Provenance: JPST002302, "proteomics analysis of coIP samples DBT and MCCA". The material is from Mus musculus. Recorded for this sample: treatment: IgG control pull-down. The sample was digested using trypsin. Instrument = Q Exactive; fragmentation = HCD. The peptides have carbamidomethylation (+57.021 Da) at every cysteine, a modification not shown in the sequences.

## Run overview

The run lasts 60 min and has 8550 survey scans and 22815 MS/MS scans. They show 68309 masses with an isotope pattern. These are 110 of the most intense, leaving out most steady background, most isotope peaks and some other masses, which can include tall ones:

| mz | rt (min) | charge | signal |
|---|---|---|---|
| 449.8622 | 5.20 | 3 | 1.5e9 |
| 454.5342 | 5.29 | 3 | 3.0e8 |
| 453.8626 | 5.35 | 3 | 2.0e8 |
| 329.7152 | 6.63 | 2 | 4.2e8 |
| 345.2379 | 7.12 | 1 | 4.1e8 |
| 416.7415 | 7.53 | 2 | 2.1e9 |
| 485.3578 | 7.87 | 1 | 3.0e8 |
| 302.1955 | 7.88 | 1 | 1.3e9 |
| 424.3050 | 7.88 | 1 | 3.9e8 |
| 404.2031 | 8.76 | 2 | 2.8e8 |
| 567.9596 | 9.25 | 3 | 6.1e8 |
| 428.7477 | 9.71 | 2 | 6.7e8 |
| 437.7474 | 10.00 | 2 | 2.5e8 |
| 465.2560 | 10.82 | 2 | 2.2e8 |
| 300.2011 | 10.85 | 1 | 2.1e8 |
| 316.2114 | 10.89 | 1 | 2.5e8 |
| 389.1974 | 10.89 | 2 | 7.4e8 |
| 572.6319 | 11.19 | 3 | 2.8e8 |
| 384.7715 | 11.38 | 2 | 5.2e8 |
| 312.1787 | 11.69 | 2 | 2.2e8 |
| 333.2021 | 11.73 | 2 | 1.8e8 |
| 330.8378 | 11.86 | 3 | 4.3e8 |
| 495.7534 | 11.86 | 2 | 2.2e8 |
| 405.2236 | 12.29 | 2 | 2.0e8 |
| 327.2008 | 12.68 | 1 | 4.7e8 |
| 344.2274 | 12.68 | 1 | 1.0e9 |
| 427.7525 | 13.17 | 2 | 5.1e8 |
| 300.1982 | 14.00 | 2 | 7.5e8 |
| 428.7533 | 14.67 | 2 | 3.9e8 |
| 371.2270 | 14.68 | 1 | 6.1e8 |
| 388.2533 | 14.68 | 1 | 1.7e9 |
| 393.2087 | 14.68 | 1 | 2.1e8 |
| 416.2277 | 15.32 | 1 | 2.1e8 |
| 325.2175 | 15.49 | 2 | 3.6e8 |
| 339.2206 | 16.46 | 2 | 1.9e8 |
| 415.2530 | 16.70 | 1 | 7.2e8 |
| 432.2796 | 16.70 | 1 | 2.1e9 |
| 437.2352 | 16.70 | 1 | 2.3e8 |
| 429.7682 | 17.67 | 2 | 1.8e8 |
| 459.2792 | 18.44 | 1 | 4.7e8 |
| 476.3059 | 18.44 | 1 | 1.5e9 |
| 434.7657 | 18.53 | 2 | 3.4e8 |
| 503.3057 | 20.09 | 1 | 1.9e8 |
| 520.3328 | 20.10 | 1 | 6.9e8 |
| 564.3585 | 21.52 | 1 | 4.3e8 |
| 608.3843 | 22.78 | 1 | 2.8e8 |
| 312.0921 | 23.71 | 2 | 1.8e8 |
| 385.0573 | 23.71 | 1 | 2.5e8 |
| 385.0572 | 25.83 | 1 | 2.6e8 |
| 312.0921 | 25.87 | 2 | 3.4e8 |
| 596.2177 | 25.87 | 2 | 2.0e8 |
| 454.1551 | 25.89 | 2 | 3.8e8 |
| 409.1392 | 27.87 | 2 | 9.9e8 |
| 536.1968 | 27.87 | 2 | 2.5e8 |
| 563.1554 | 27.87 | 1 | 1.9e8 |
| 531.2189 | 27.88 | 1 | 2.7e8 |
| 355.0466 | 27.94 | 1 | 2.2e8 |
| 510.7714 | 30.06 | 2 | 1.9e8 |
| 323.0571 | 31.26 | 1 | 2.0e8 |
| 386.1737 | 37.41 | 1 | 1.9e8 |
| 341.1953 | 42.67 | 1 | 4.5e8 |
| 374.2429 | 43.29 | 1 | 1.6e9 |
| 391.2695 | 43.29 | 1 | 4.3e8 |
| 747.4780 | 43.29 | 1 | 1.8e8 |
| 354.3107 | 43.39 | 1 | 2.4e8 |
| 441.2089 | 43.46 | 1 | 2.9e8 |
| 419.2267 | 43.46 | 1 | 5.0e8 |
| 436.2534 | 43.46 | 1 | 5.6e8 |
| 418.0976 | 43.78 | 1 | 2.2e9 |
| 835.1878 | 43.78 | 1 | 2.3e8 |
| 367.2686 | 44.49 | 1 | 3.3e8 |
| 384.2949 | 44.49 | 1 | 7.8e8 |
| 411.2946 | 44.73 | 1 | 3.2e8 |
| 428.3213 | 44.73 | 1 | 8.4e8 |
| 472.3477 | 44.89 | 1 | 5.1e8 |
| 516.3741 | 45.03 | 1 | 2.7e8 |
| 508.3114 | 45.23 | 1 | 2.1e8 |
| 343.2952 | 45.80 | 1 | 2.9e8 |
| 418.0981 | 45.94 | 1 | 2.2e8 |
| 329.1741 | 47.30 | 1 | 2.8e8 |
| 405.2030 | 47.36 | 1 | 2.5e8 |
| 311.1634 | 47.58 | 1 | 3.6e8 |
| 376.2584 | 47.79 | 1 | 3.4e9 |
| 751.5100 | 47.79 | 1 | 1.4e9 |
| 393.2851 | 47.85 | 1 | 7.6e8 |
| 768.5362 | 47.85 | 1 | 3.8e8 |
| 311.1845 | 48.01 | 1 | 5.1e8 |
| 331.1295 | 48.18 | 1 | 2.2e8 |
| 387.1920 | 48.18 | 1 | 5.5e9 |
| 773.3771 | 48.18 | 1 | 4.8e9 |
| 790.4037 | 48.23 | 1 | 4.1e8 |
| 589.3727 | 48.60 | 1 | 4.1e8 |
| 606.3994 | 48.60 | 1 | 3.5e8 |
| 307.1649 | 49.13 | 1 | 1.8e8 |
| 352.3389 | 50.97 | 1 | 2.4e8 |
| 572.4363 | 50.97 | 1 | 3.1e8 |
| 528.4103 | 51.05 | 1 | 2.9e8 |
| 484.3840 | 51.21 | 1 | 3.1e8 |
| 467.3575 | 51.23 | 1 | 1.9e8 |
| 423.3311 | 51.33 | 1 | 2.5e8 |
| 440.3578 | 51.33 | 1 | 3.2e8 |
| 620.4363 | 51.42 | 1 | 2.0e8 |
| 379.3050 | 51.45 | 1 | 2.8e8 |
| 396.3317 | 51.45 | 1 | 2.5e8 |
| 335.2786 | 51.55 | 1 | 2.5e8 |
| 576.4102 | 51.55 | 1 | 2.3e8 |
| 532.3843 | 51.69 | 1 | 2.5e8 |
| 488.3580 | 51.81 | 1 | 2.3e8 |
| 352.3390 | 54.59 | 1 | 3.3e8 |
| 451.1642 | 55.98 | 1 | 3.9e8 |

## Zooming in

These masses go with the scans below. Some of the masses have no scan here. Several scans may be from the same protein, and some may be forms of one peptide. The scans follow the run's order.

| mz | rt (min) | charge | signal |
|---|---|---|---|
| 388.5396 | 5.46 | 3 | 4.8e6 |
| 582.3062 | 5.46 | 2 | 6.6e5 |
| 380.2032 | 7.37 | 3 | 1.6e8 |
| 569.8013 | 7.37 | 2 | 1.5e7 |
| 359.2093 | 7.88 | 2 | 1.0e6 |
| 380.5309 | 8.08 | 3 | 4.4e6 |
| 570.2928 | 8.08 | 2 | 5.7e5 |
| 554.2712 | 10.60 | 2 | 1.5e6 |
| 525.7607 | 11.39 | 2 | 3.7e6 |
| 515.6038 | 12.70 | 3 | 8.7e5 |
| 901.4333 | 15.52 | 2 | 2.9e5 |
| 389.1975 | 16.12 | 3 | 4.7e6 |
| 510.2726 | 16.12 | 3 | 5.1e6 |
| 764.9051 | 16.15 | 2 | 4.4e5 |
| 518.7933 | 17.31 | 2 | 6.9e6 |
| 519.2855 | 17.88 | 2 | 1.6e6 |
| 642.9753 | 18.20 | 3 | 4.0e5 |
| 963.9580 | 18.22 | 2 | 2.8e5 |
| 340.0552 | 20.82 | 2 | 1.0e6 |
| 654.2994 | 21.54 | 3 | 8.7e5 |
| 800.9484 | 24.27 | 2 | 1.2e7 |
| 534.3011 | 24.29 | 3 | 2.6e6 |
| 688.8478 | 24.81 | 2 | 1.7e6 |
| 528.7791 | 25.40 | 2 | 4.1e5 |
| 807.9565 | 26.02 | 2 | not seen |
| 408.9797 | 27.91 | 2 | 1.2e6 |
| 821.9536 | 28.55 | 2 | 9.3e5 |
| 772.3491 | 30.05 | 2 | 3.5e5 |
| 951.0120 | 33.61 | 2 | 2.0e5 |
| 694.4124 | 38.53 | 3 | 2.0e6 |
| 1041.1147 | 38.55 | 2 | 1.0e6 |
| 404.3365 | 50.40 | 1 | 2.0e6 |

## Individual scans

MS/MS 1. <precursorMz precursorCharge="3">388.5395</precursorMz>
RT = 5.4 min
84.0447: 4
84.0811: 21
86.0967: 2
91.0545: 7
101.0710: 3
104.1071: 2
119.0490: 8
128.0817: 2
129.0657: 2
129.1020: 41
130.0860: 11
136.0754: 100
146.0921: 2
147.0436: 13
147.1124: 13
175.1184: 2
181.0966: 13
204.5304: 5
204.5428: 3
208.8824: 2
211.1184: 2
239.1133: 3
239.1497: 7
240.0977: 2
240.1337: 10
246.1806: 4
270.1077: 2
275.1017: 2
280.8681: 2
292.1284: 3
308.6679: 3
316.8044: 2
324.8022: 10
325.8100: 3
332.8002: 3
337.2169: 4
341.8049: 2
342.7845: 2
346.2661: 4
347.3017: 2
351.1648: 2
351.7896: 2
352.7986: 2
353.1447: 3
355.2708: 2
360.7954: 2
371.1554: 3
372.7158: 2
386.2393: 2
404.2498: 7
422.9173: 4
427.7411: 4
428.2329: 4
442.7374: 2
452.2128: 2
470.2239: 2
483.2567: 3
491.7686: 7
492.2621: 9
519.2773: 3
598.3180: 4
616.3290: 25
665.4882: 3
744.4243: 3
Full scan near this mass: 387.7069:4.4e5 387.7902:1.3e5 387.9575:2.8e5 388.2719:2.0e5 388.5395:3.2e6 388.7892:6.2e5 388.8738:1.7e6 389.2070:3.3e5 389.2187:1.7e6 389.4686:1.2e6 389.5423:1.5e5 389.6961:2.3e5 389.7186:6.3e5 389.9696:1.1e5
Putative peptide: YQQKPDGTVK
Posterior probability: 0.99
From: MAb 31C6 light chain (LC, A0A0B6VQ20)
Annotation:
84.0447 immonium Q-17
84.0811 immonium K-17
101.0710 immonium Q
129.1020 y1-18
130.0860 y1-17
136.0754 immonium Y
147.1124 y1
246.1806 y2
270.1077 internal PDG
275.1017 b2-17
292.1284 b2
308.6679 y6^2
371.1554 internal PDGT
372.7158 y7^2
386.2393 y4-18
404.2498 y4
427.7411 y8-18^2
428.2329 y8-17^2
470.2239 internal PDGTV
491.7686 y9-18^2
492.2621 y9-17^2
519.2773 y5
598.3180 y6-18
616.3290 y6
744.4243 y7

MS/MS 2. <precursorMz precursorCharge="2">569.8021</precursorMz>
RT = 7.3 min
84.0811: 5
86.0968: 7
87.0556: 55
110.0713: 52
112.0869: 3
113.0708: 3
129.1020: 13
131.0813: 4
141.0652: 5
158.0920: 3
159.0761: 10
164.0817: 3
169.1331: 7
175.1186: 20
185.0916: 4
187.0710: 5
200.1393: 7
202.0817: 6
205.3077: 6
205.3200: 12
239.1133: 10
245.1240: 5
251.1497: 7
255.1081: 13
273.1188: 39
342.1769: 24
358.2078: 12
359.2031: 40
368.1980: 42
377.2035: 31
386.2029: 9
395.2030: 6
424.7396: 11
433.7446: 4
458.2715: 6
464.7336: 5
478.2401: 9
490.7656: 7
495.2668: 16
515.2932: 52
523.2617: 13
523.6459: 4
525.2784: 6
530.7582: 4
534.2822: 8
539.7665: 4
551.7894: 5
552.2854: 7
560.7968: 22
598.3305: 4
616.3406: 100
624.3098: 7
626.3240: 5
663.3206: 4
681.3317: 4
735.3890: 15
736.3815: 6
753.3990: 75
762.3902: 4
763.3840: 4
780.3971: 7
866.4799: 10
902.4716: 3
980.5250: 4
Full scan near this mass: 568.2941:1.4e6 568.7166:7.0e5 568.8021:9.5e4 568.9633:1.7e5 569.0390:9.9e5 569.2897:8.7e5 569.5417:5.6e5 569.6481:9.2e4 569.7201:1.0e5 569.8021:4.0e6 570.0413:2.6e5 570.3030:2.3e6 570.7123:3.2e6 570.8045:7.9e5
Putative peptide: ASNLHTGVPSR
Posterior probability: 0.99
From: Immunoglobulin kappa chain variable 15-103 (Igkv15-103, A0A140T8P3)
Annotation:
86.0968 immonium L/I
87.0556 immonium N
110.0713 immonium H
112.0869 immonium R-17
131.0813 a2
141.0652 b2-18
158.0920 y1-17
159.0761 b2
175.1186 y1
185.0916 internal PS
202.0817 internal SN
239.1133 internal HT
245.1240 a3
251.1497 internal LH
255.1081 b3-18
273.1188 b3
342.1769 y3-17
358.2078 a4
359.2031 y3
377.2035 y7^2
386.2029 b4
395.2030 internal HTGV
424.7396 y8-18^2
433.7446 y8^2
458.2715 y4
490.7656 y9^2
495.2668 a5
515.2932 y5
523.2617 b5
525.2784 y10-18^2
534.2822 y10^2
560.7968 prec-18^2
598.3305 y6-18
616.3406 y6
624.3098 b6
663.3206 b7-18
681.3317 b7
735.3890 y7-18
753.3990 y7
762.3902 b8-18
780.3971 b8
866.4799 y8
980.5250 y9

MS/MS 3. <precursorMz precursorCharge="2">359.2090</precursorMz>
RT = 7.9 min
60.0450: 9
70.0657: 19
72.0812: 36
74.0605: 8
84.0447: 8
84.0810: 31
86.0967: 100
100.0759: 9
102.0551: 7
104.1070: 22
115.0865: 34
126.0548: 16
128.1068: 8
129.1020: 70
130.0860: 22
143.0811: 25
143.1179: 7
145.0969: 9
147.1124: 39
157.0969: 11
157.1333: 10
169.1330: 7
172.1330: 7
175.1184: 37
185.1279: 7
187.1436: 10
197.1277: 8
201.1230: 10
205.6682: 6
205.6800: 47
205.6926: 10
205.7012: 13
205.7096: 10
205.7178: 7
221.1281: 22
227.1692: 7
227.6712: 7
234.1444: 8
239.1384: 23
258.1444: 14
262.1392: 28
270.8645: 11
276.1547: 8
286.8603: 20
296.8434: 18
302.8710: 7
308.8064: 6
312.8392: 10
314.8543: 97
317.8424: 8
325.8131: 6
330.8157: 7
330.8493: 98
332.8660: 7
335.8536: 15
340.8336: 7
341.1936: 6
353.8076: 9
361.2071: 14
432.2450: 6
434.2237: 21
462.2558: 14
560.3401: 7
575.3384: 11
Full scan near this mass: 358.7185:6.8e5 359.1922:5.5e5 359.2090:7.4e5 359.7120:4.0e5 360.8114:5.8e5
Putative peptide: ATLAVDK
Posterior probability: 0.95
From: IgM heavy chain VDJ region (X5J4N8)
Annotation:
72.0812 immonium V
74.0605 immonium T
84.0810 immonium K-17
86.0967 immonium L/I
129.1020 y1-18
130.0860 y1-17
145.0969 a2
147.1124 y1
262.1392 y2
361.2071 y3
432.2450 y4

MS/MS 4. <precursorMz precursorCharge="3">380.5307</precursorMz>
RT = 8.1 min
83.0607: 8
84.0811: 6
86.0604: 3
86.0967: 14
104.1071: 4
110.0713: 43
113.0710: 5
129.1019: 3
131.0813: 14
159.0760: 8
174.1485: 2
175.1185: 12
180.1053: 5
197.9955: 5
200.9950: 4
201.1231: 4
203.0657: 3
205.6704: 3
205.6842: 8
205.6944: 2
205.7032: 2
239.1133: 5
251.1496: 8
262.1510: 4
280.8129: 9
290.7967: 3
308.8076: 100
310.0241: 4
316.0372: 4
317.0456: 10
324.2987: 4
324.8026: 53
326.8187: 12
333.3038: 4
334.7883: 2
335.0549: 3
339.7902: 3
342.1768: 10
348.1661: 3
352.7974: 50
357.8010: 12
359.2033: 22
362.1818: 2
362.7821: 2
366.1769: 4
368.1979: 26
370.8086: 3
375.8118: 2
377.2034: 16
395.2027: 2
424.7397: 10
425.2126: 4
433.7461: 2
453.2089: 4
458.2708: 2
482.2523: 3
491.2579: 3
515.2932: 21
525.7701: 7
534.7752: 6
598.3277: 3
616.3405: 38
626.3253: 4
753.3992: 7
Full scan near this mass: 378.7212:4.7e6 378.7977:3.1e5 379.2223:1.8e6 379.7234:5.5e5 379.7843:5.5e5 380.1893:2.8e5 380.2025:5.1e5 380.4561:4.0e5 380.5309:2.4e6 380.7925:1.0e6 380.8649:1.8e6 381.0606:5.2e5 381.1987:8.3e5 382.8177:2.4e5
Relative to scan 2, this peptide measures about 0.98 Da heavier. The peaks in common include that scan's y1, y3, y4, y5, y6, y7, y7^2 and y8^2. Shifted by that mass, divided by the ion's charge: scan 2's y9^2 to 491.2579, y10^2 to 534.7752.
Putative peptide: ASN[Deamidated]LHTGVPSR
Posterior probability: 0.99
From: Immunoglobulin kappa chain variable 15-103 (Igkv15-103, A0A140T8P3)
Annotation:
86.0967 immonium L/I
110.0713 immonium H
131.0813 a2
159.0760 b2
175.1185 y1
180.1053 y3^2
203.0657 internal SN[Deamidated]
239.1133 internal HT
251.1496 internal LH
262.1510 y2
342.1768 y3-17
359.2033 y3
366.1769 internal N[Deamidated]LH
368.1979 y7-18^2
377.2034 y7^2
395.2027 internal HTGV
424.7397 y8-18^2
433.7461 y8^2
453.2089 internal SN[Deamidated]LH
458.2708 y4
482.2523 y9-18^2
491.2579 y9^2
515.2932 y5
525.7701 y10-18^2
534.7752 y10^2
598.3277 y6-18
616.3405 y6
753.3992 y7

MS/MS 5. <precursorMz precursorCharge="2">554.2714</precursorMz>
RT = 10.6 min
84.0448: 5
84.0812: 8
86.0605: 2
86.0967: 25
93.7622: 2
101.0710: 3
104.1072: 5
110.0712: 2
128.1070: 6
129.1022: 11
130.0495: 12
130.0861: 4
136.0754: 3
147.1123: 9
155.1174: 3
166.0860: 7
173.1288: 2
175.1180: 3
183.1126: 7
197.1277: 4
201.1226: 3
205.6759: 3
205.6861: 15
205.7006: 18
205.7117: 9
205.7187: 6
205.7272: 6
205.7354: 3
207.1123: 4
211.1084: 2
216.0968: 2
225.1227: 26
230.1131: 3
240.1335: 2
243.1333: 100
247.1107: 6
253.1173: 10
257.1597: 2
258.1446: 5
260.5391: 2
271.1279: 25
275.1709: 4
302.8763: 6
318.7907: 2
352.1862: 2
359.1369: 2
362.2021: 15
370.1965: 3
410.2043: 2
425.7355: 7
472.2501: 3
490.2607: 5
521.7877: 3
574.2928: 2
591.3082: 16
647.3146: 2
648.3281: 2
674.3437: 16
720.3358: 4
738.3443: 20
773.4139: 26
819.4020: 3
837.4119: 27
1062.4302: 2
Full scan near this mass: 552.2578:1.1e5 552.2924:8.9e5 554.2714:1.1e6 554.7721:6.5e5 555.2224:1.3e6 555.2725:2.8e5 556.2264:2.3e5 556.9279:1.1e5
Putative peptide: [Acetyl]-DIVM[Oxidation]TQSQK
Posterior probability: 0.99
From: Anti-HIV fusion peptide monocolonal anitbody light chain vFP5.01 (A0A2S0DFH5)
Annotation:
84.0448 immonium Q-17
84.0812 immonium K-17
86.0967 immonium L/I
101.0710 immonium Q
129.1022 y1-18
130.0495 a1
130.0861 y1-17
147.1123 y1
216.0968 internal QS
230.1131 internal TQ
243.1333 a2
247.1107 internal VM[Oxidation]
253.1173 b2-18
257.1597 y2-18
258.1446 y2-17
271.1279 b2
275.1709 y2
352.1862 b3-18
362.2021 y3
370.1965 b3
410.2043 y7-18^2
472.2501 y4-18
490.2607 y4
591.3082 y5
674.3437 y6-64
720.3358 y6-18
738.3443 y6
773.4139 y7-64
819.4020 y7-18
837.4119 y7

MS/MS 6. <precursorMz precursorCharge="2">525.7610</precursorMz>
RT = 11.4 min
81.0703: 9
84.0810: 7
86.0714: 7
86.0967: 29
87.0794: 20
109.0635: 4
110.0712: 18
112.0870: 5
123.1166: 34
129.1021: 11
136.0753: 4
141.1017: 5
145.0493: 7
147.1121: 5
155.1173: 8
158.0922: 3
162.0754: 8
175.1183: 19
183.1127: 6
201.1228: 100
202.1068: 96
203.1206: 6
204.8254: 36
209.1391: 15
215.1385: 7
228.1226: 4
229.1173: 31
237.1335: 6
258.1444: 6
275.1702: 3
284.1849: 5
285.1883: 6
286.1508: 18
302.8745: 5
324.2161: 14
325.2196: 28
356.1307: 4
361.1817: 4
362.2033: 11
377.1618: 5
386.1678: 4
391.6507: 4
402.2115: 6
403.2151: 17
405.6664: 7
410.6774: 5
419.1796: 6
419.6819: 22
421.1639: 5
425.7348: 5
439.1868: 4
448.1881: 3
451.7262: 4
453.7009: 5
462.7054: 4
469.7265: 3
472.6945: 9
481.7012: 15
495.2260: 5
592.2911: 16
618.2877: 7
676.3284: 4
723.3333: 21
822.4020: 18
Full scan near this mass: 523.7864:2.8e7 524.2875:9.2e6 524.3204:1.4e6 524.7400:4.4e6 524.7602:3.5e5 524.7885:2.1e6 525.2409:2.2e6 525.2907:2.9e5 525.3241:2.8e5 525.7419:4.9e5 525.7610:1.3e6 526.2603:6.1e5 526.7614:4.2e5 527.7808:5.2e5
Compared with scan 5, the neutral mass is about 57.02 Da lighter. Recurring here: that scan's y1, y2 and y3.
Putative peptide: DIVMTQ[Deamidated]SQK
Posterior probability: 0.95
From: Anti-HIV fusion peptide monocolonal anitbody light chain vFP5.01 (A0A2S0DFH5)
Annotation:
84.0810 immonium K-17
86.0967 immonium L/I
129.1021 y1-18
147.1121 y1
201.1228 a2
229.1173 b2
258.1444 y2-17
275.1702 y2
362.2033 y3
592.2911 y5
723.3333 y6
822.4020 y7

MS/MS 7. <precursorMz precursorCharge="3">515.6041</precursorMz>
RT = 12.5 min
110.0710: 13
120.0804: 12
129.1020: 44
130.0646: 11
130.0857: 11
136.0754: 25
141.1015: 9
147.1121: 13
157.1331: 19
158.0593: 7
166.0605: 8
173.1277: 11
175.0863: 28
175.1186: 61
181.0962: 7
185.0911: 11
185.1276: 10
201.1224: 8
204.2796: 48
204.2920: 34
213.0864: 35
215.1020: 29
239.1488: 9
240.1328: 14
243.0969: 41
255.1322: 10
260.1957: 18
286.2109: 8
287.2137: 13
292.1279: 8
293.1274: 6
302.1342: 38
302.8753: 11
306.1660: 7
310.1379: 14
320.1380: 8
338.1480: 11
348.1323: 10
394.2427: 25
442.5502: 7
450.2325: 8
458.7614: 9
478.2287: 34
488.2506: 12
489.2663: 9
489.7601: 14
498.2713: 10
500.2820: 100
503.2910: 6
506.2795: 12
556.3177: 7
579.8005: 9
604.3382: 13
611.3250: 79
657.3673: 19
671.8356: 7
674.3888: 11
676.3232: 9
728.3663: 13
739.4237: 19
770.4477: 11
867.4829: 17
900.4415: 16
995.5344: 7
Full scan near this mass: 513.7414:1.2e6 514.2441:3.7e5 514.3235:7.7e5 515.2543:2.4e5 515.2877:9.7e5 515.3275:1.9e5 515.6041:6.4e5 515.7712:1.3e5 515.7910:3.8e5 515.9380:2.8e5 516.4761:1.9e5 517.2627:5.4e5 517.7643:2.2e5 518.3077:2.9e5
Putative peptide: LAW[Oxidation]YQQKPGNAPR
Posterior probability: 0.70
From: ScFv 6H8 protein (scFv 6H8, Q7TQM2), if the peptide is right
Annotation:
136.0754 immonium Y
157.1331 a2
175.1186 y1
185.1276 b2
306.1660 y6^2
489.7601 y9-17^2
498.2713 y9^2
579.8005 y10^2
611.3250 y6
739.4237 y7
867.4829 y8
995.5344 y9

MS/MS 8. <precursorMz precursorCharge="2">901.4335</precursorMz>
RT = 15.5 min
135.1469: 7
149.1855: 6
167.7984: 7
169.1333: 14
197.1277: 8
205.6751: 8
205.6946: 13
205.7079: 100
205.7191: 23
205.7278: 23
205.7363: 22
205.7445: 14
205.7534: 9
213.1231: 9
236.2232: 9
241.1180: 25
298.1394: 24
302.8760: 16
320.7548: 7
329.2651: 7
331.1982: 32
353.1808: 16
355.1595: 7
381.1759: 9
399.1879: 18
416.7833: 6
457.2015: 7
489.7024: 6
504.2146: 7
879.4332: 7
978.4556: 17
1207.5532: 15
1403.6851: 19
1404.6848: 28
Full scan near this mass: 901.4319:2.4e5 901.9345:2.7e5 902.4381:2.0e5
Putative peptide: [Delta:H(2)C(2)]-VDGTPVTQGMETTQPSK
Posterior probability: 0.40
From: Anti-human Langerin 2G3 lambda chain (G0YP42), if the peptide is right
Annotation:
213.1231 a2
241.1180 b2
298.1394 b3
331.1982 y3
381.1759 b4-18
399.1879 b4
978.4556 y9
1207.5532 y11
1403.6851 y13
1404.6848 y13 iso1

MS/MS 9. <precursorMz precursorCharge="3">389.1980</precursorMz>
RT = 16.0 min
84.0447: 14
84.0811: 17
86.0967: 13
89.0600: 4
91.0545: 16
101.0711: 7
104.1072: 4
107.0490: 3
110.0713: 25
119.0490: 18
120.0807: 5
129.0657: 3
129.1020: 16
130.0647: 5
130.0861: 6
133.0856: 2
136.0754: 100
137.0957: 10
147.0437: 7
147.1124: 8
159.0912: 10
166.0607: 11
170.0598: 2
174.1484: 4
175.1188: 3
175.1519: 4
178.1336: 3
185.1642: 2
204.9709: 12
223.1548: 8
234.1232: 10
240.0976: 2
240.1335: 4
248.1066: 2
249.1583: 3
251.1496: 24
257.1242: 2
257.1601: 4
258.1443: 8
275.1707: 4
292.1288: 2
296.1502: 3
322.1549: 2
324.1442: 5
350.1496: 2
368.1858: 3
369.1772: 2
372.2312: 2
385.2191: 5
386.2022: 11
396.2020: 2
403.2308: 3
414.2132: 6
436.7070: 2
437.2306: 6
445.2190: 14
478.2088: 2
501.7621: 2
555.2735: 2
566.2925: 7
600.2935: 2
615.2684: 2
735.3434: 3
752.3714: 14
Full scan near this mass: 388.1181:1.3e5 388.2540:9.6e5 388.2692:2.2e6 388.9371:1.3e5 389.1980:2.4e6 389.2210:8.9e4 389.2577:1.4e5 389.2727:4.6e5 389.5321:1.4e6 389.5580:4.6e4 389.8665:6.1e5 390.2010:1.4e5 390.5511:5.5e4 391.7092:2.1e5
Putative peptide: YLHWYQQK
Posterior probability: 0.99
From: LOC100046793 protein (LOC100046793, A0A5E3)
Annotation:
84.0447 immonium Q-17
84.0811 immonium K-17
86.0967 immonium L/I
101.0711 immonium Q
110.0713 immonium H
129.1020 y1-18
130.0861 y1-17
136.0754 immonium Y
147.1124 y1
159.0912 immonium W
223.1548 internal LH-28
249.1583 a2
251.1496 internal LH
257.1242 internal QQ
257.1601 y2-18
258.1443 y2-17
275.1707 y2
292.1288 internal YQ
296.1502 internal HW-28
322.1549 internal WY-28
324.1442 internal HW
350.1496 internal WY
385.2191 y3-18
386.2022 y3-17
396.2020 b3-18
403.2308 y3
414.2132 b3
436.7070 y6-17^2
437.2306 internal LHW
445.2190 y6^2
478.2088 internal WYQ
501.7621 y7^2
566.2925 y4
600.2935 b4
615.2684 internal HWYQ
735.3434 y5-17
752.3714 y5

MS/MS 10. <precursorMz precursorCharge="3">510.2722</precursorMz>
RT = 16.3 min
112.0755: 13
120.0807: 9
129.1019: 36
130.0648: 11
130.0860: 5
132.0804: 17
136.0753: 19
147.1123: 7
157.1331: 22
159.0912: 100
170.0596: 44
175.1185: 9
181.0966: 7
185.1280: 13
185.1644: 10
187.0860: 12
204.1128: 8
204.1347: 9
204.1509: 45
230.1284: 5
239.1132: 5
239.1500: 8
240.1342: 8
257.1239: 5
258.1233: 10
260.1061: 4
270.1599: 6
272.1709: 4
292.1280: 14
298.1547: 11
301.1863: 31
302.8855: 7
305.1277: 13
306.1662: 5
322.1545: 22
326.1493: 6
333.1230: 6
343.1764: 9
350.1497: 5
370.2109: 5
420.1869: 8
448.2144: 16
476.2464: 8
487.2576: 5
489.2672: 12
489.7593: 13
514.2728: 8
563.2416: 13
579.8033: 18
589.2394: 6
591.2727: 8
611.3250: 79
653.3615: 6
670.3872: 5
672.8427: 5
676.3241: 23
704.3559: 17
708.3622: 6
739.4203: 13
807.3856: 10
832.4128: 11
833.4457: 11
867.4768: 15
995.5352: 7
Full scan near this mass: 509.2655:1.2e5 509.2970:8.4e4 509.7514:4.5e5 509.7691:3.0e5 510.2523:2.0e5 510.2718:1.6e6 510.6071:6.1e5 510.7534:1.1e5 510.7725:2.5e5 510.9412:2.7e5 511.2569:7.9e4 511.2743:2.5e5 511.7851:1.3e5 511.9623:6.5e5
Putative peptide: LAWYQQKPGNAPR
Posterior probability: 0.99
From: ScFv 6H8 protein (scFv 6H8, Q7TQM2)
Annotation:
136.0753 immonium Y
157.1331 a2
159.0912 immonium W
175.1185 y1
185.1280 b2
272.1709 y2
306.1662 y6^2
370.2109 y7^2
420.1869 internal YQQ
489.7593 y9-17^2
514.2728 y5
579.8033 y10^2
611.3250 y6
672.8427 y11^2
708.3622 y12^2
739.4203 y7
867.4768 y8
995.5352 y9

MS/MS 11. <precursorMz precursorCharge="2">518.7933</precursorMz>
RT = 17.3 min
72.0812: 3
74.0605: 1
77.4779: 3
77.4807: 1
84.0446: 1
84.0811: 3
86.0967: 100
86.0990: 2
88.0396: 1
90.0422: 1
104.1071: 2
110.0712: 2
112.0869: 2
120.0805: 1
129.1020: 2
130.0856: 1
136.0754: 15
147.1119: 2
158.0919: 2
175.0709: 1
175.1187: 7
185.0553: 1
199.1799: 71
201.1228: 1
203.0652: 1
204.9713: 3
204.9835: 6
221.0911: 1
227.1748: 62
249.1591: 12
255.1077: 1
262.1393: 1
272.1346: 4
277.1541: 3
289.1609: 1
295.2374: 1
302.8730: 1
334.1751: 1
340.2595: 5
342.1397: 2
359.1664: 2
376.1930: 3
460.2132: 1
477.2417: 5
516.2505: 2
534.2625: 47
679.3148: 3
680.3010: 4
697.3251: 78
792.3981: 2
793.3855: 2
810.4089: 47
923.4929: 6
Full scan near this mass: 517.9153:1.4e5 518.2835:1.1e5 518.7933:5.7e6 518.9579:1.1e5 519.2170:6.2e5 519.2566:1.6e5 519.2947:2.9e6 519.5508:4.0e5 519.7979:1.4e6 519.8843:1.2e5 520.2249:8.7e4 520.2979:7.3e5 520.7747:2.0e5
Putative peptide: LLIYSASNR
Posterior probability: 0.99
From: Anti-HIV fusion peptide monocolonal anitbody light chain vFP5.01 (A0A2S0DFH5)
Annotation:
86.0967 immonium L/I
112.0869 immonium R-17
136.0754 immonium Y
158.0919 y1-17
175.1187 y1
199.1799 a2
227.1748 b2
249.1591 internal IY-28
272.1346 y2-17
277.1541 internal IY
289.1609 y2
340.2595 b3
359.1664 y3-17
376.1930 y3
516.2505 y5-18
534.2625 y5
679.3148 y6-18
680.3010 y6-17
697.3251 y6
792.3981 y7-18
793.3855 y7-17
810.4089 y7
923.4929 y8

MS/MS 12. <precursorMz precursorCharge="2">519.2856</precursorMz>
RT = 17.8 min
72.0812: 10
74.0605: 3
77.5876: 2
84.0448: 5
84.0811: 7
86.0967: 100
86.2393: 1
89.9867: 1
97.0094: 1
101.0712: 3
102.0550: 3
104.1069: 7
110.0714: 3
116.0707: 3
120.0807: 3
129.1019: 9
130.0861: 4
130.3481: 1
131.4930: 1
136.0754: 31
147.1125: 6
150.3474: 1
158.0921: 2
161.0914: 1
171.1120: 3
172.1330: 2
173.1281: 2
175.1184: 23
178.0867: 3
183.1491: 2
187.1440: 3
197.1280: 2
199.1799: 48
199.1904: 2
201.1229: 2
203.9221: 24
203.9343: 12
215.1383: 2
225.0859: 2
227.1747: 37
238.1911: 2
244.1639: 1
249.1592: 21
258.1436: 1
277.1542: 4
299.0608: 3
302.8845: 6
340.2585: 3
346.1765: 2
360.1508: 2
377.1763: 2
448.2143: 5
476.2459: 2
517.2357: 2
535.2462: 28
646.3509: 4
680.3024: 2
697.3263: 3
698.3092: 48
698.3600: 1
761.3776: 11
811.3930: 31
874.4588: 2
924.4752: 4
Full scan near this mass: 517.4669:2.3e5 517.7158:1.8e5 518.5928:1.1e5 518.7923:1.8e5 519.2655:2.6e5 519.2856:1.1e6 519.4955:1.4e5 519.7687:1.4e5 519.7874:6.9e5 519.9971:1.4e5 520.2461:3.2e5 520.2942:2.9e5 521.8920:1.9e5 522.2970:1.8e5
Against scan 11, the neutral mass is about 0.98 Da heavier. The peaks in common include that scan's b2, b3 and y1. Shifted by that mass: scan 11's y3 to 377.1763, y5 to 535.2462, y6 to 698.3092, y7 to 811.3930, y8 to 924.4752.
Putative peptide: LLIYSASN[Deamidated]R
Posterior probability: 0.98
From: Anti-HIV fusion peptide monocolonal anitbody light chain vFP5.01 (A0A2S0DFH5)
Annotation:
86.0967 immonium L/I
136.0754 immonium Y
158.0921 y1-17
175.1184 y1
199.1799 a2
227.1747 b2
249.1592 internal IY-28
277.1542 internal IY
340.2585 b3
360.1508 y3-17
377.1763 y3
448.2143 y4
517.2357 y5-18
535.2462 y5
680.3024 y6-18
698.3092 y6
811.3930 y7
924.4752 y8

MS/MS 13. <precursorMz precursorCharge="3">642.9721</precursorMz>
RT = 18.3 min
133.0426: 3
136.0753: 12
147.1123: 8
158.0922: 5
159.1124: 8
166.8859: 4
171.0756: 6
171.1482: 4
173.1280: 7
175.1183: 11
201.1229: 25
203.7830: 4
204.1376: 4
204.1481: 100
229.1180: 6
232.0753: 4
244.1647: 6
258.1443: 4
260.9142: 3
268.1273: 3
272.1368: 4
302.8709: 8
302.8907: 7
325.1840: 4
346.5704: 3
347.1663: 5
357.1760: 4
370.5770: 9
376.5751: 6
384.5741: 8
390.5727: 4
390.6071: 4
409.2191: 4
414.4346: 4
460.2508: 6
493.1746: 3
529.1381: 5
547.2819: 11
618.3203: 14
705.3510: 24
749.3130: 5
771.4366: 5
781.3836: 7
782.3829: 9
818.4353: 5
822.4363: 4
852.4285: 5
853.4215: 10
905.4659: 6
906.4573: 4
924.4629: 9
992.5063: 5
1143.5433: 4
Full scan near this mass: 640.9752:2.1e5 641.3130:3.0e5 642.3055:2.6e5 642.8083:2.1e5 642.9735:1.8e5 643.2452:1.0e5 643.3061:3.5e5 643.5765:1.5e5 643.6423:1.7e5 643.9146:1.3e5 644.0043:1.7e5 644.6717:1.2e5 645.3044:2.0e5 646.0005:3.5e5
Putative peptide: DIQM[Oxidation]TQTTSSLSASLGDR
Posterior probability: 0.99
From: MAb 31C6 light chain (LC, A0A0B6VQ20)
Annotation:
158.0922 y1-17
175.1183 y1
201.1229 a2
229.1180 b2
258.1443 internal SLG
272.1368 y2-18
347.1663 y3
357.1760 b3
460.2508 y4
547.2819 y5
618.3203 y6
705.3510 y7
818.4353 y8
905.4659 y9
992.5063 y10

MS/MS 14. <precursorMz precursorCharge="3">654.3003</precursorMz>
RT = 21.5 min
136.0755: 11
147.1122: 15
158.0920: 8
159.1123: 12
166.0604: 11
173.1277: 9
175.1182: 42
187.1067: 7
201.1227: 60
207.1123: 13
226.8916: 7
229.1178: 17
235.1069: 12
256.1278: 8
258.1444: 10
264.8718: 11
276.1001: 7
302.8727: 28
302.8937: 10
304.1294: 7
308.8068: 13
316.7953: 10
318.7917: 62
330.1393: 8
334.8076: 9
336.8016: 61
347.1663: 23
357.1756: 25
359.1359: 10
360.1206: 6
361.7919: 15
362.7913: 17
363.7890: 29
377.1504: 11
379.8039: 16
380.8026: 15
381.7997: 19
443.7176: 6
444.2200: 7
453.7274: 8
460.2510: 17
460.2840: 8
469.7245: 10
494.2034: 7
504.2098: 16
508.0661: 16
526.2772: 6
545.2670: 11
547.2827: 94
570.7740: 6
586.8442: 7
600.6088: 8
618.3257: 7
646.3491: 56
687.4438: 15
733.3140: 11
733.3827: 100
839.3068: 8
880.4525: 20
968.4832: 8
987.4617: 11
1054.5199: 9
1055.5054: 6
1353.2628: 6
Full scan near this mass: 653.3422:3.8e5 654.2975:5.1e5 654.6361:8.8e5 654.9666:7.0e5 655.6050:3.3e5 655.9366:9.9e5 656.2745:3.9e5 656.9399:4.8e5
Putative peptide: DIQM[Oxidation]TQSSSSFSVSLGDR
Posterior probability: 0.99
From: ScFv 6H8 protein (scFv 6H8, Q7TQM2)
Annotation:
158.0920 y1-17
159.1123 internal SV-28
175.1182 y1
187.1067 internal SV
201.1227 a2
207.1123 internal SF-28
229.1178 b2
235.1069 internal SF
258.1444 internal SLG
276.1001 internal QM[Oxidation]
330.1393 y3-17
347.1663 y3
357.1756 b3
359.1359 internal QM[Oxidation]T-18
377.1504 internal QM[Oxidation]T
460.2510 y4
504.2098 b4
547.2827 y5
646.3491 y6
733.3140 b6
733.3827 y7
880.4525 y8
1054.5199 y10

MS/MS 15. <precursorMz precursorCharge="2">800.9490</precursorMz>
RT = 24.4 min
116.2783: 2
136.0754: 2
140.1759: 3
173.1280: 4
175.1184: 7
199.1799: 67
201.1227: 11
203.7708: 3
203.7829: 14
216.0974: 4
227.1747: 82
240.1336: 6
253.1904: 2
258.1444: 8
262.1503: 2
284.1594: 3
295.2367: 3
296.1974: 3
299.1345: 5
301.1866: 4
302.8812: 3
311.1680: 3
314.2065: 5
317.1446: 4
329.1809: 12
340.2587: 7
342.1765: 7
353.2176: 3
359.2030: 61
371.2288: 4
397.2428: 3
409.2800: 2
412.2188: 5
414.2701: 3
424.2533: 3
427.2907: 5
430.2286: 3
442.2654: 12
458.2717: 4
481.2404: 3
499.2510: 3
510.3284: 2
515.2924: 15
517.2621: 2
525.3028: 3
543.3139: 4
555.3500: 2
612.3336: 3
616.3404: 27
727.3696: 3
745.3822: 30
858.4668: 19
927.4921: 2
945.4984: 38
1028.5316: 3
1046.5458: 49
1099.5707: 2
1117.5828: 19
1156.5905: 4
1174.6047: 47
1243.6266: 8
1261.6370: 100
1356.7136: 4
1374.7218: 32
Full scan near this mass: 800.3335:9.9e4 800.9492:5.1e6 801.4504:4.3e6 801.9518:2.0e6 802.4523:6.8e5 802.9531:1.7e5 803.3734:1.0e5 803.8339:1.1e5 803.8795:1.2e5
Putative peptide: LLISGATSLETGVPSR
Posterior probability: 0.99
From: ScFv 6H8 protein (scFv 6H8, Q7TQM2)
Annotation:
173.1280 internal IS-28
175.1184 y1
199.1799 a2
201.1227 internal IS
216.0974 internal SGA
227.1747 b2
240.1336 internal ISG-18
258.1444 internal ISG
262.1503 y2
284.1594 internal VPS
296.1974 internal LIS-18
314.2065 internal LIS
317.1446 internal SGAT
329.1809 internal ISGA
340.2587 b3
342.1765 y3-17
359.2030 y3
371.2288 internal LISG
409.2800 b4-18
427.2907 b4
458.2717 y4
515.2924 y5
555.3500 b6
616.3404 y6
727.3696 y7-18
745.3822 y7
858.4668 y8
927.4921 y9-18
945.4984 y9
1028.5316 y10-18
1046.5458 y10
1099.5707 y11-18
1117.5828 y11
1156.5905 y12-18
1174.6047 y12
1243.6266 y13-18
1261.6370 y13
1356.7136 y14-18
1374.7218 y14

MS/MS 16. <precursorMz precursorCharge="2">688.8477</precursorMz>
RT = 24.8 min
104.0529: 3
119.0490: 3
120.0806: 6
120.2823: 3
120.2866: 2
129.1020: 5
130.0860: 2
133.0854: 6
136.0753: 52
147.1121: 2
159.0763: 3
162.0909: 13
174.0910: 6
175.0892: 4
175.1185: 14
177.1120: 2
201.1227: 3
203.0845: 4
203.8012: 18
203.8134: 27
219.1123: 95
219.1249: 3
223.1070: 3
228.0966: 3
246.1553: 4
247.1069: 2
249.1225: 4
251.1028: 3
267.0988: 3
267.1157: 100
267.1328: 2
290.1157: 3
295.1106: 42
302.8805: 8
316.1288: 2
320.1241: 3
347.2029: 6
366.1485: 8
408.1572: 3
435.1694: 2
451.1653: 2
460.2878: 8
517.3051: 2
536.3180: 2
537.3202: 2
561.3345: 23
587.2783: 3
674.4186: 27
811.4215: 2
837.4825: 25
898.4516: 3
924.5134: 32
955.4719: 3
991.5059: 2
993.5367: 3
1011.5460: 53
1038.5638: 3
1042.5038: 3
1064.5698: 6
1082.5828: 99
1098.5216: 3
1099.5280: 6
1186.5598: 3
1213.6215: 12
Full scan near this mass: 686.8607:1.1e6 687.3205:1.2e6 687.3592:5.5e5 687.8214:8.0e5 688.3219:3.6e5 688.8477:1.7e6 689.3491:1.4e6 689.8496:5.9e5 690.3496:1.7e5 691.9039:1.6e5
Putative peptide: YMASSYLTLTAR
Posterior probability: 0.99
From: Anti-human Langerin 2G3 lambda chain (G0YP42)
Annotation:
104.0529 immonium M
136.0753 immonium Y
159.0763 internal AS
175.0892 internal MA-28
175.1185 y1
203.0845 internal MA
223.1070 internal SY-28
246.1553 y2
251.1028 internal SY
267.1157 a2
290.1157 internal MAS
295.1106 b2
347.2029 y3
366.1485 b3
435.1694 b4-18
460.2878 y4
561.3345 y5
674.4186 y6
837.4825 y7
924.5134 y8
993.5367 y9-18
1011.5460 y9
1064.5698 y10-18
1082.5828 y10
1213.6215 y11

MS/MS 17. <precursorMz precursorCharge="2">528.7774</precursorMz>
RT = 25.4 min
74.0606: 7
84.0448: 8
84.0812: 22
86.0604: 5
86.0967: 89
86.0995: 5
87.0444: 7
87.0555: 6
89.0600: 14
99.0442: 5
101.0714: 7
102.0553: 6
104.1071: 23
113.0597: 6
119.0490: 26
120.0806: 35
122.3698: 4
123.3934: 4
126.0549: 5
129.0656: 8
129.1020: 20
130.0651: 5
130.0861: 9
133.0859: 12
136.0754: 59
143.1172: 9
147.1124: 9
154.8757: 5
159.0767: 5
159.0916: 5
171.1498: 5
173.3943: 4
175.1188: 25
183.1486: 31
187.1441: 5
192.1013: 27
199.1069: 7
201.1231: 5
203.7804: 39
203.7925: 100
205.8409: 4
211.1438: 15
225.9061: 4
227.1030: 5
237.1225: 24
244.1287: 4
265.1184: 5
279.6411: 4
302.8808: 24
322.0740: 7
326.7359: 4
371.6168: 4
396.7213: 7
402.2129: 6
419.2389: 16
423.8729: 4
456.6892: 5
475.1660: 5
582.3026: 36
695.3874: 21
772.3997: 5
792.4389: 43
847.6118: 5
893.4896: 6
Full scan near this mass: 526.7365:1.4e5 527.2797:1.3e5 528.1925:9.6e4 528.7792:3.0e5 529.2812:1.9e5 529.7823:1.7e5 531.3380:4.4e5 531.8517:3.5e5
Putative peptide: YTPLYPFR
Posterior probability: 0.95
From: Large ribosomal subunit protein uL4m (Mrpl4, Q9DCU6)
Annotation:
74.0606 immonium T
86.0967 immonium L/I
120.0806 immonium F
136.0754 immonium Y
175.1188 y1
237.1225 a2
265.1184 b2
396.7213 y6^2
402.2129 y3-17
419.2389 y3
582.3026 y4
695.3874 y5
792.4389 y6
893.4896 y7

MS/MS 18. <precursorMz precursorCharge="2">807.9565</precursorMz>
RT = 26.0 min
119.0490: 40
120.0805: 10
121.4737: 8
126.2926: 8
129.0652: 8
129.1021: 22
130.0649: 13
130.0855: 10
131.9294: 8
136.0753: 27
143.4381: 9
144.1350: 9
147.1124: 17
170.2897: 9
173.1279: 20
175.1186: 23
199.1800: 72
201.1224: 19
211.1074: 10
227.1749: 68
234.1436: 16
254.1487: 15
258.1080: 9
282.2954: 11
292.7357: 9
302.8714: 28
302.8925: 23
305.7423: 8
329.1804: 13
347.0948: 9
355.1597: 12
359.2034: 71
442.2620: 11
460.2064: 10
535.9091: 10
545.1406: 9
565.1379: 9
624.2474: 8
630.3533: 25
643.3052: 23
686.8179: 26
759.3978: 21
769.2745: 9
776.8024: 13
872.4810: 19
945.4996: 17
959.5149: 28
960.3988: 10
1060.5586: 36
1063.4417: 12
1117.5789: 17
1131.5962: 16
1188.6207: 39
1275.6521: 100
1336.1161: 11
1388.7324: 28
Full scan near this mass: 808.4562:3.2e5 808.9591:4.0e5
Putative peptide: no confident match

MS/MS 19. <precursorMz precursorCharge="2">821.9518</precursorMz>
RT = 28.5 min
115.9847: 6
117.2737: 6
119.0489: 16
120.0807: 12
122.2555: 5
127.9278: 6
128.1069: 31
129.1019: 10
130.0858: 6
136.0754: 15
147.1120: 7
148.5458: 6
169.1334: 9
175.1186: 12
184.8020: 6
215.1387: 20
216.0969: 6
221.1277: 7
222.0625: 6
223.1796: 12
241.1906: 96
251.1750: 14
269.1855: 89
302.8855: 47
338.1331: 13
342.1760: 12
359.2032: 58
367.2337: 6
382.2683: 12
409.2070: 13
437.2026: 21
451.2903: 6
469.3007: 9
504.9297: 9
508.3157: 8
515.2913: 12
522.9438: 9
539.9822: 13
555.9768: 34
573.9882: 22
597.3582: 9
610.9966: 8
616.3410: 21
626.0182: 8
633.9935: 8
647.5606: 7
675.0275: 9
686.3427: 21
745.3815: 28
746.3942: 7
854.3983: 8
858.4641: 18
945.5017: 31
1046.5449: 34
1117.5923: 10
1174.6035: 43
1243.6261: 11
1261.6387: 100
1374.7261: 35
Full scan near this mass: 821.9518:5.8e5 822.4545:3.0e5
Compared with scan 15, the neutral mass is about 42.01 Da heavier. The peaks in common include that scan's y7, y8, y9, y10, y11, y12, y13 and y14. Shifted by that mass: that scan's b2 to 269.1855, b3 to 382.2683, b4 to 469.3007, b6 to 597.3582.
Putative peptide: [Acetyl]-LLISGATSLETGVPSR
Posterior probability: 0.80
From: ScFv 6H8 protein (scFv 6H8, Q7TQM2), if the peptide is right
Annotation:
128.1069 a1
175.1186 y1
216.0969 internal SGA
241.1906 a2
251.1750 b2-18
269.1855 b2
342.1760 y3-17
359.2032 y3
382.2683 b3
451.2903 b4-18
469.3007 b4
508.3157 b5-18
515.2913 y5
597.3582 b6
616.3410 y6
745.3815 y7
858.4641 y8
945.5017 y9
1046.5449 y10
1117.5923 y11
1174.6035 y12
1243.6261 y13-18
1261.6387 y13
1374.7261 y14

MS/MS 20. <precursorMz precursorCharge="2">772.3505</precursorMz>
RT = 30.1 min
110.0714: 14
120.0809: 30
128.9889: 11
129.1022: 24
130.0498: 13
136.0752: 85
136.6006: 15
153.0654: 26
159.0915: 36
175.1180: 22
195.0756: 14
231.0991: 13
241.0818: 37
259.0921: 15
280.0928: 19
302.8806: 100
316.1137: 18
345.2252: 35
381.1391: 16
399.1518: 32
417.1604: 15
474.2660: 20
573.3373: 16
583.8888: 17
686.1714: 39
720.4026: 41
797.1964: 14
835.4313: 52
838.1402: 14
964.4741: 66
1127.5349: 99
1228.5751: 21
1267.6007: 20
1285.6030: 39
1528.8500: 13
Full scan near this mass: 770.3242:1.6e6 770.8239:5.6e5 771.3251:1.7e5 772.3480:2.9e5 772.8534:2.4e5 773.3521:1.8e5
Putative peptide: EQ[Deamidated]GTYEDFVEGLR
Posterior probability: 0.90
From: Myosin light chain 4 (Myl4, P09541)
Annotation:
120.0809 immonium F
136.0752 immonium Y
175.1180 y1
231.0991 a2
241.0818 b2-18
259.0921 b2
316.1137 b3
345.2252 y3
399.1518 b4-18
417.1604 b4
474.2660 y4
573.3373 y5
720.4026 y6
835.4313 y7
964.4741 y8
1127.5349 y9
1228.5751 y10
1267.6007 y11-18
1285.6030 y11

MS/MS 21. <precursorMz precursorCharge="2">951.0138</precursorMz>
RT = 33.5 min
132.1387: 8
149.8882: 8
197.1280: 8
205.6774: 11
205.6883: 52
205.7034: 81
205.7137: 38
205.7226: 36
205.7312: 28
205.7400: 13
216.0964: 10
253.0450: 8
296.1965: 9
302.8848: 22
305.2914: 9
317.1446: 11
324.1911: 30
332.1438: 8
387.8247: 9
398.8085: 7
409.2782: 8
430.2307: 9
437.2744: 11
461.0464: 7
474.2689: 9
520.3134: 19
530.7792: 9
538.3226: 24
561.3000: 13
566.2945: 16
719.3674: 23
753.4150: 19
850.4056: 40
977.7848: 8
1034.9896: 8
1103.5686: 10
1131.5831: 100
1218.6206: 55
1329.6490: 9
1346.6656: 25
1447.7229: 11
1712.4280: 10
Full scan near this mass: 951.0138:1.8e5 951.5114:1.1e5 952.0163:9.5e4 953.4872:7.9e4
Putative peptide: QIVLTQSPAIMSASLGER
Posterior probability: 0.90
From: LOC100046793 protein (LOC100046793, A0A5E3)
Annotation:
216.0964 internal QS
317.1446 internal TQS
324.1911 b3-17
430.2307 internal LTQS
437.2744 b4-17
474.2689 y4
538.3226 b5-17
561.3000 y5
566.2945 y11^2
719.3674 y7
753.4150 b7-17
850.4056 y8
1131.5831 y11
1218.6206 y12
1329.6490 y13-17
1346.6656 y13
1447.7229 y14

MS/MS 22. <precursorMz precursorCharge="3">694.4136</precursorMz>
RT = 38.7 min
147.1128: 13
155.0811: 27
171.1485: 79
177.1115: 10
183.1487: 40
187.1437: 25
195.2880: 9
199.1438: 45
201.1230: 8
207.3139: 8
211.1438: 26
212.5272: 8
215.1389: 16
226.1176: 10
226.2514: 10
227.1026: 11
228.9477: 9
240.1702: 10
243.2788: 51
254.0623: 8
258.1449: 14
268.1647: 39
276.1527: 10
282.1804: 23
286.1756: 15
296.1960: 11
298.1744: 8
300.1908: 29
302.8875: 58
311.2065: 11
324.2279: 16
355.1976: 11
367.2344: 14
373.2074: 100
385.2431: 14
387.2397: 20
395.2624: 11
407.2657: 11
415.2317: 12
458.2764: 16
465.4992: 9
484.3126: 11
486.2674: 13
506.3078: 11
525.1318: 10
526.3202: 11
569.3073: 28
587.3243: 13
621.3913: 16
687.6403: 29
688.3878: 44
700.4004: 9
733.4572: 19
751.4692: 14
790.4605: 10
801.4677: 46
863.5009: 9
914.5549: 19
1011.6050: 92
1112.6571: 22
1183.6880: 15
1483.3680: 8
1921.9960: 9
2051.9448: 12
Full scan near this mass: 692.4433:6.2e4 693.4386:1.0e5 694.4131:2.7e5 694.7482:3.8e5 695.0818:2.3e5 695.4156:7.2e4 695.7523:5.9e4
Putative peptide: VVTIAPGLFATPLLTTLPEK
Posterior probability: 0.99
From: 3-hydroxyacyl-CoA dehydrogenase type-2 (Hsd17b10, O08756)
Annotation:
147.1128 y1
155.0811 internal PG
171.1485 a2
183.1487 internal PL-28
187.1437 internal TI-28
199.1438 b2
201.1230 internal VT
211.1438 internal PL
215.1389 internal TI
226.1176 internal APG
227.1026 internal PE
258.1449 y2-18
268.1647 internal PGL
276.1527 y2
282.1804 b3-18
286.1756 internal TIA
300.1908 b3
324.2279 internal PLL
355.1976 y3-18
373.2074 y3
385.2431 internal VTIA
395.2624 b4-18
415.2317 internal PGLF
484.3126 b5
486.2674 internal PGLFA
506.3078 y9^2
526.3202 internal PLLTT
688.3878 y6
733.4572 b8-18
751.4692 b8
790.4605 y15-18^2
801.4677 y7
914.5549 y8
1011.6050 y9
1112.6571 y10
1183.6880 y11

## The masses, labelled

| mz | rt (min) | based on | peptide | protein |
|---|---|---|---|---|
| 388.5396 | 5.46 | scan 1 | YQQKPDGTVK | MAb 31C6 light chain (A0A0B6VQ20) |
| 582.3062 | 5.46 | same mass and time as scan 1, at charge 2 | YQQKPDGTVK | MAb 31C6 light chain (A0A0B6VQ20) |
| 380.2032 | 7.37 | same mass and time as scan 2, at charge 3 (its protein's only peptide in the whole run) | ASNLHTGVPSR | Igkv15-103 (rests on one peptide) |
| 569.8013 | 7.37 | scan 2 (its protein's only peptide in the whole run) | ASNLHTGVPSR | Igkv15-103 (rests on one peptide) |
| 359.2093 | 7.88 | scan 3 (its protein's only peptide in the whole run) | ATLAVDK | IgM heavy chain VDJ region (X5J4N8) (rests on one peptide) |
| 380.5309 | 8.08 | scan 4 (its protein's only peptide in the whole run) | ASN[Deamidated]LHTGVPSR | Igkv15-103 (rests on one peptide) |
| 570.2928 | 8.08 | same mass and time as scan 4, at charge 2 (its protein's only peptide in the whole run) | ASN[Deamidated]LHTGVPSR | Igkv15-103 (rests on one peptide) |
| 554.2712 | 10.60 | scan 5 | [Acetyl]-DIVM[Oxidation]TQSQK | Anti-HIV fusion peptide monocolonal anitbody light chain vFP5.01 (A0A2S0DFH5) |
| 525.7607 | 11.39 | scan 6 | DIVMTQ[Deamidated]SQK | Anti-HIV fusion peptide monocolonal anitbody light chain vFP5.01 (A0A2S0DFH5) |
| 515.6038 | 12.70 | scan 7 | LAW[Oxidation]YQQKPGNAPR (uncertain) | scFv 6H8, if the peptide is right |
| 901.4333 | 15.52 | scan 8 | [Delta:H(2)C(2)]-VDGTPVTQGMETTQPSK (only a guess) | Anti-human Langerin 2G3 lambda chain (G0YP42), if the peptide is right |
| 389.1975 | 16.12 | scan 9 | YLHWYQQK | LOC100046793 protein (A0A5E3) |
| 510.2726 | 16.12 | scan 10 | LAWYQQKPGNAPR | scFv 6H8 |
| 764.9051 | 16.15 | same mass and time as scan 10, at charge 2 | LAWYQQKPGNAPR | scFv 6H8 |
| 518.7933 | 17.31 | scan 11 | LLIYSASNR | Anti-HIV fusion peptide monocolonal anitbody light chain vFP5.01 (A0A2S0DFH5) |
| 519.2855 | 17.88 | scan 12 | LLIYSASN[Deamidated]R | Anti-HIV fusion peptide monocolonal anitbody light chain vFP5.01 (A0A2S0DFH5) |
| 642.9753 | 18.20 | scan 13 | DIQM[Oxidation]TQTTSSLSASLGDR | MAb 31C6 light chain (A0A0B6VQ20) |
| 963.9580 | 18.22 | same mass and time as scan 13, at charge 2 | DIQM[Oxidation]TQTTSSLSASLGDR | MAb 31C6 light chain (A0A0B6VQ20) |
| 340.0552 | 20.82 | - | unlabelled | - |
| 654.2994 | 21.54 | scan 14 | DIQM[Oxidation]TQSSSSFSVSLGDR | scFv 6H8 |
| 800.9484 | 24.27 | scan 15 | LLISGATSLETGVPSR | scFv 6H8 |
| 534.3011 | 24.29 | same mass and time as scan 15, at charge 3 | LLISGATSLETGVPSR | scFv 6H8 |
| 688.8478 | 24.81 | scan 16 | YMASSYLTLTAR | Anti-human Langerin 2G3 lambda chain (G0YP42) |
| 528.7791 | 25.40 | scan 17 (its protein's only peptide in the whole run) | YTPLYPFR | Mrpl4 (rests on one peptide) |
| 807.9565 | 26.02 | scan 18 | unlabelled | - |
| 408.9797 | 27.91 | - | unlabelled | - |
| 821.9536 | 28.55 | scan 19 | [Acetyl]-LLISGATSLETGVPSR (uncertain) | scFv 6H8, if the peptide is right |
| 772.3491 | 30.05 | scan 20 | EQ[Deamidated]GTYEDFVEGLR | Myl4 |
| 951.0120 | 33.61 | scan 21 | QIVLTQSPAIMSASLGER | LOC100046793 protein (A0A5E3) |
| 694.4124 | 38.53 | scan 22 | VVTIAPGLFATPLLTTLPEK | Hsd17b10 |
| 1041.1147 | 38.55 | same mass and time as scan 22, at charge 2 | VVTIAPGLFATPLLTTLPEK | Hsd17b10 |
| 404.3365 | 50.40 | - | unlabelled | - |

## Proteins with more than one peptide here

- Scans 1 and 13: 2 peptides of MAb 31C6 light chain (LC, A0A0B6VQ20). These scans cover residues 21-38 and 56-65 of its 234 residues.
- Scans 5, 6, 11 and 12: 2 peptides of Anti-HIV fusion peptide monocolonal anitbody light chain vFP5.01 (A0A2S0DFH5). These scans cover residues 1-9 and 46-54 of its 107 residues.
- Scans 9 and 21: 2 peptides of LOC100046793 protein (LOC100046793, A0A5E3). These scans cover residues 23-40 and 55-62 of its 237 residues.
- Scans 10, 14 and 15: 3 peptides of ScFv 6H8 protein (scFv 6H8, Q7TQM2). These scans cover residues 132-149 and 164-192 of its 243 residues. Scans 7 and 19 may belong here too.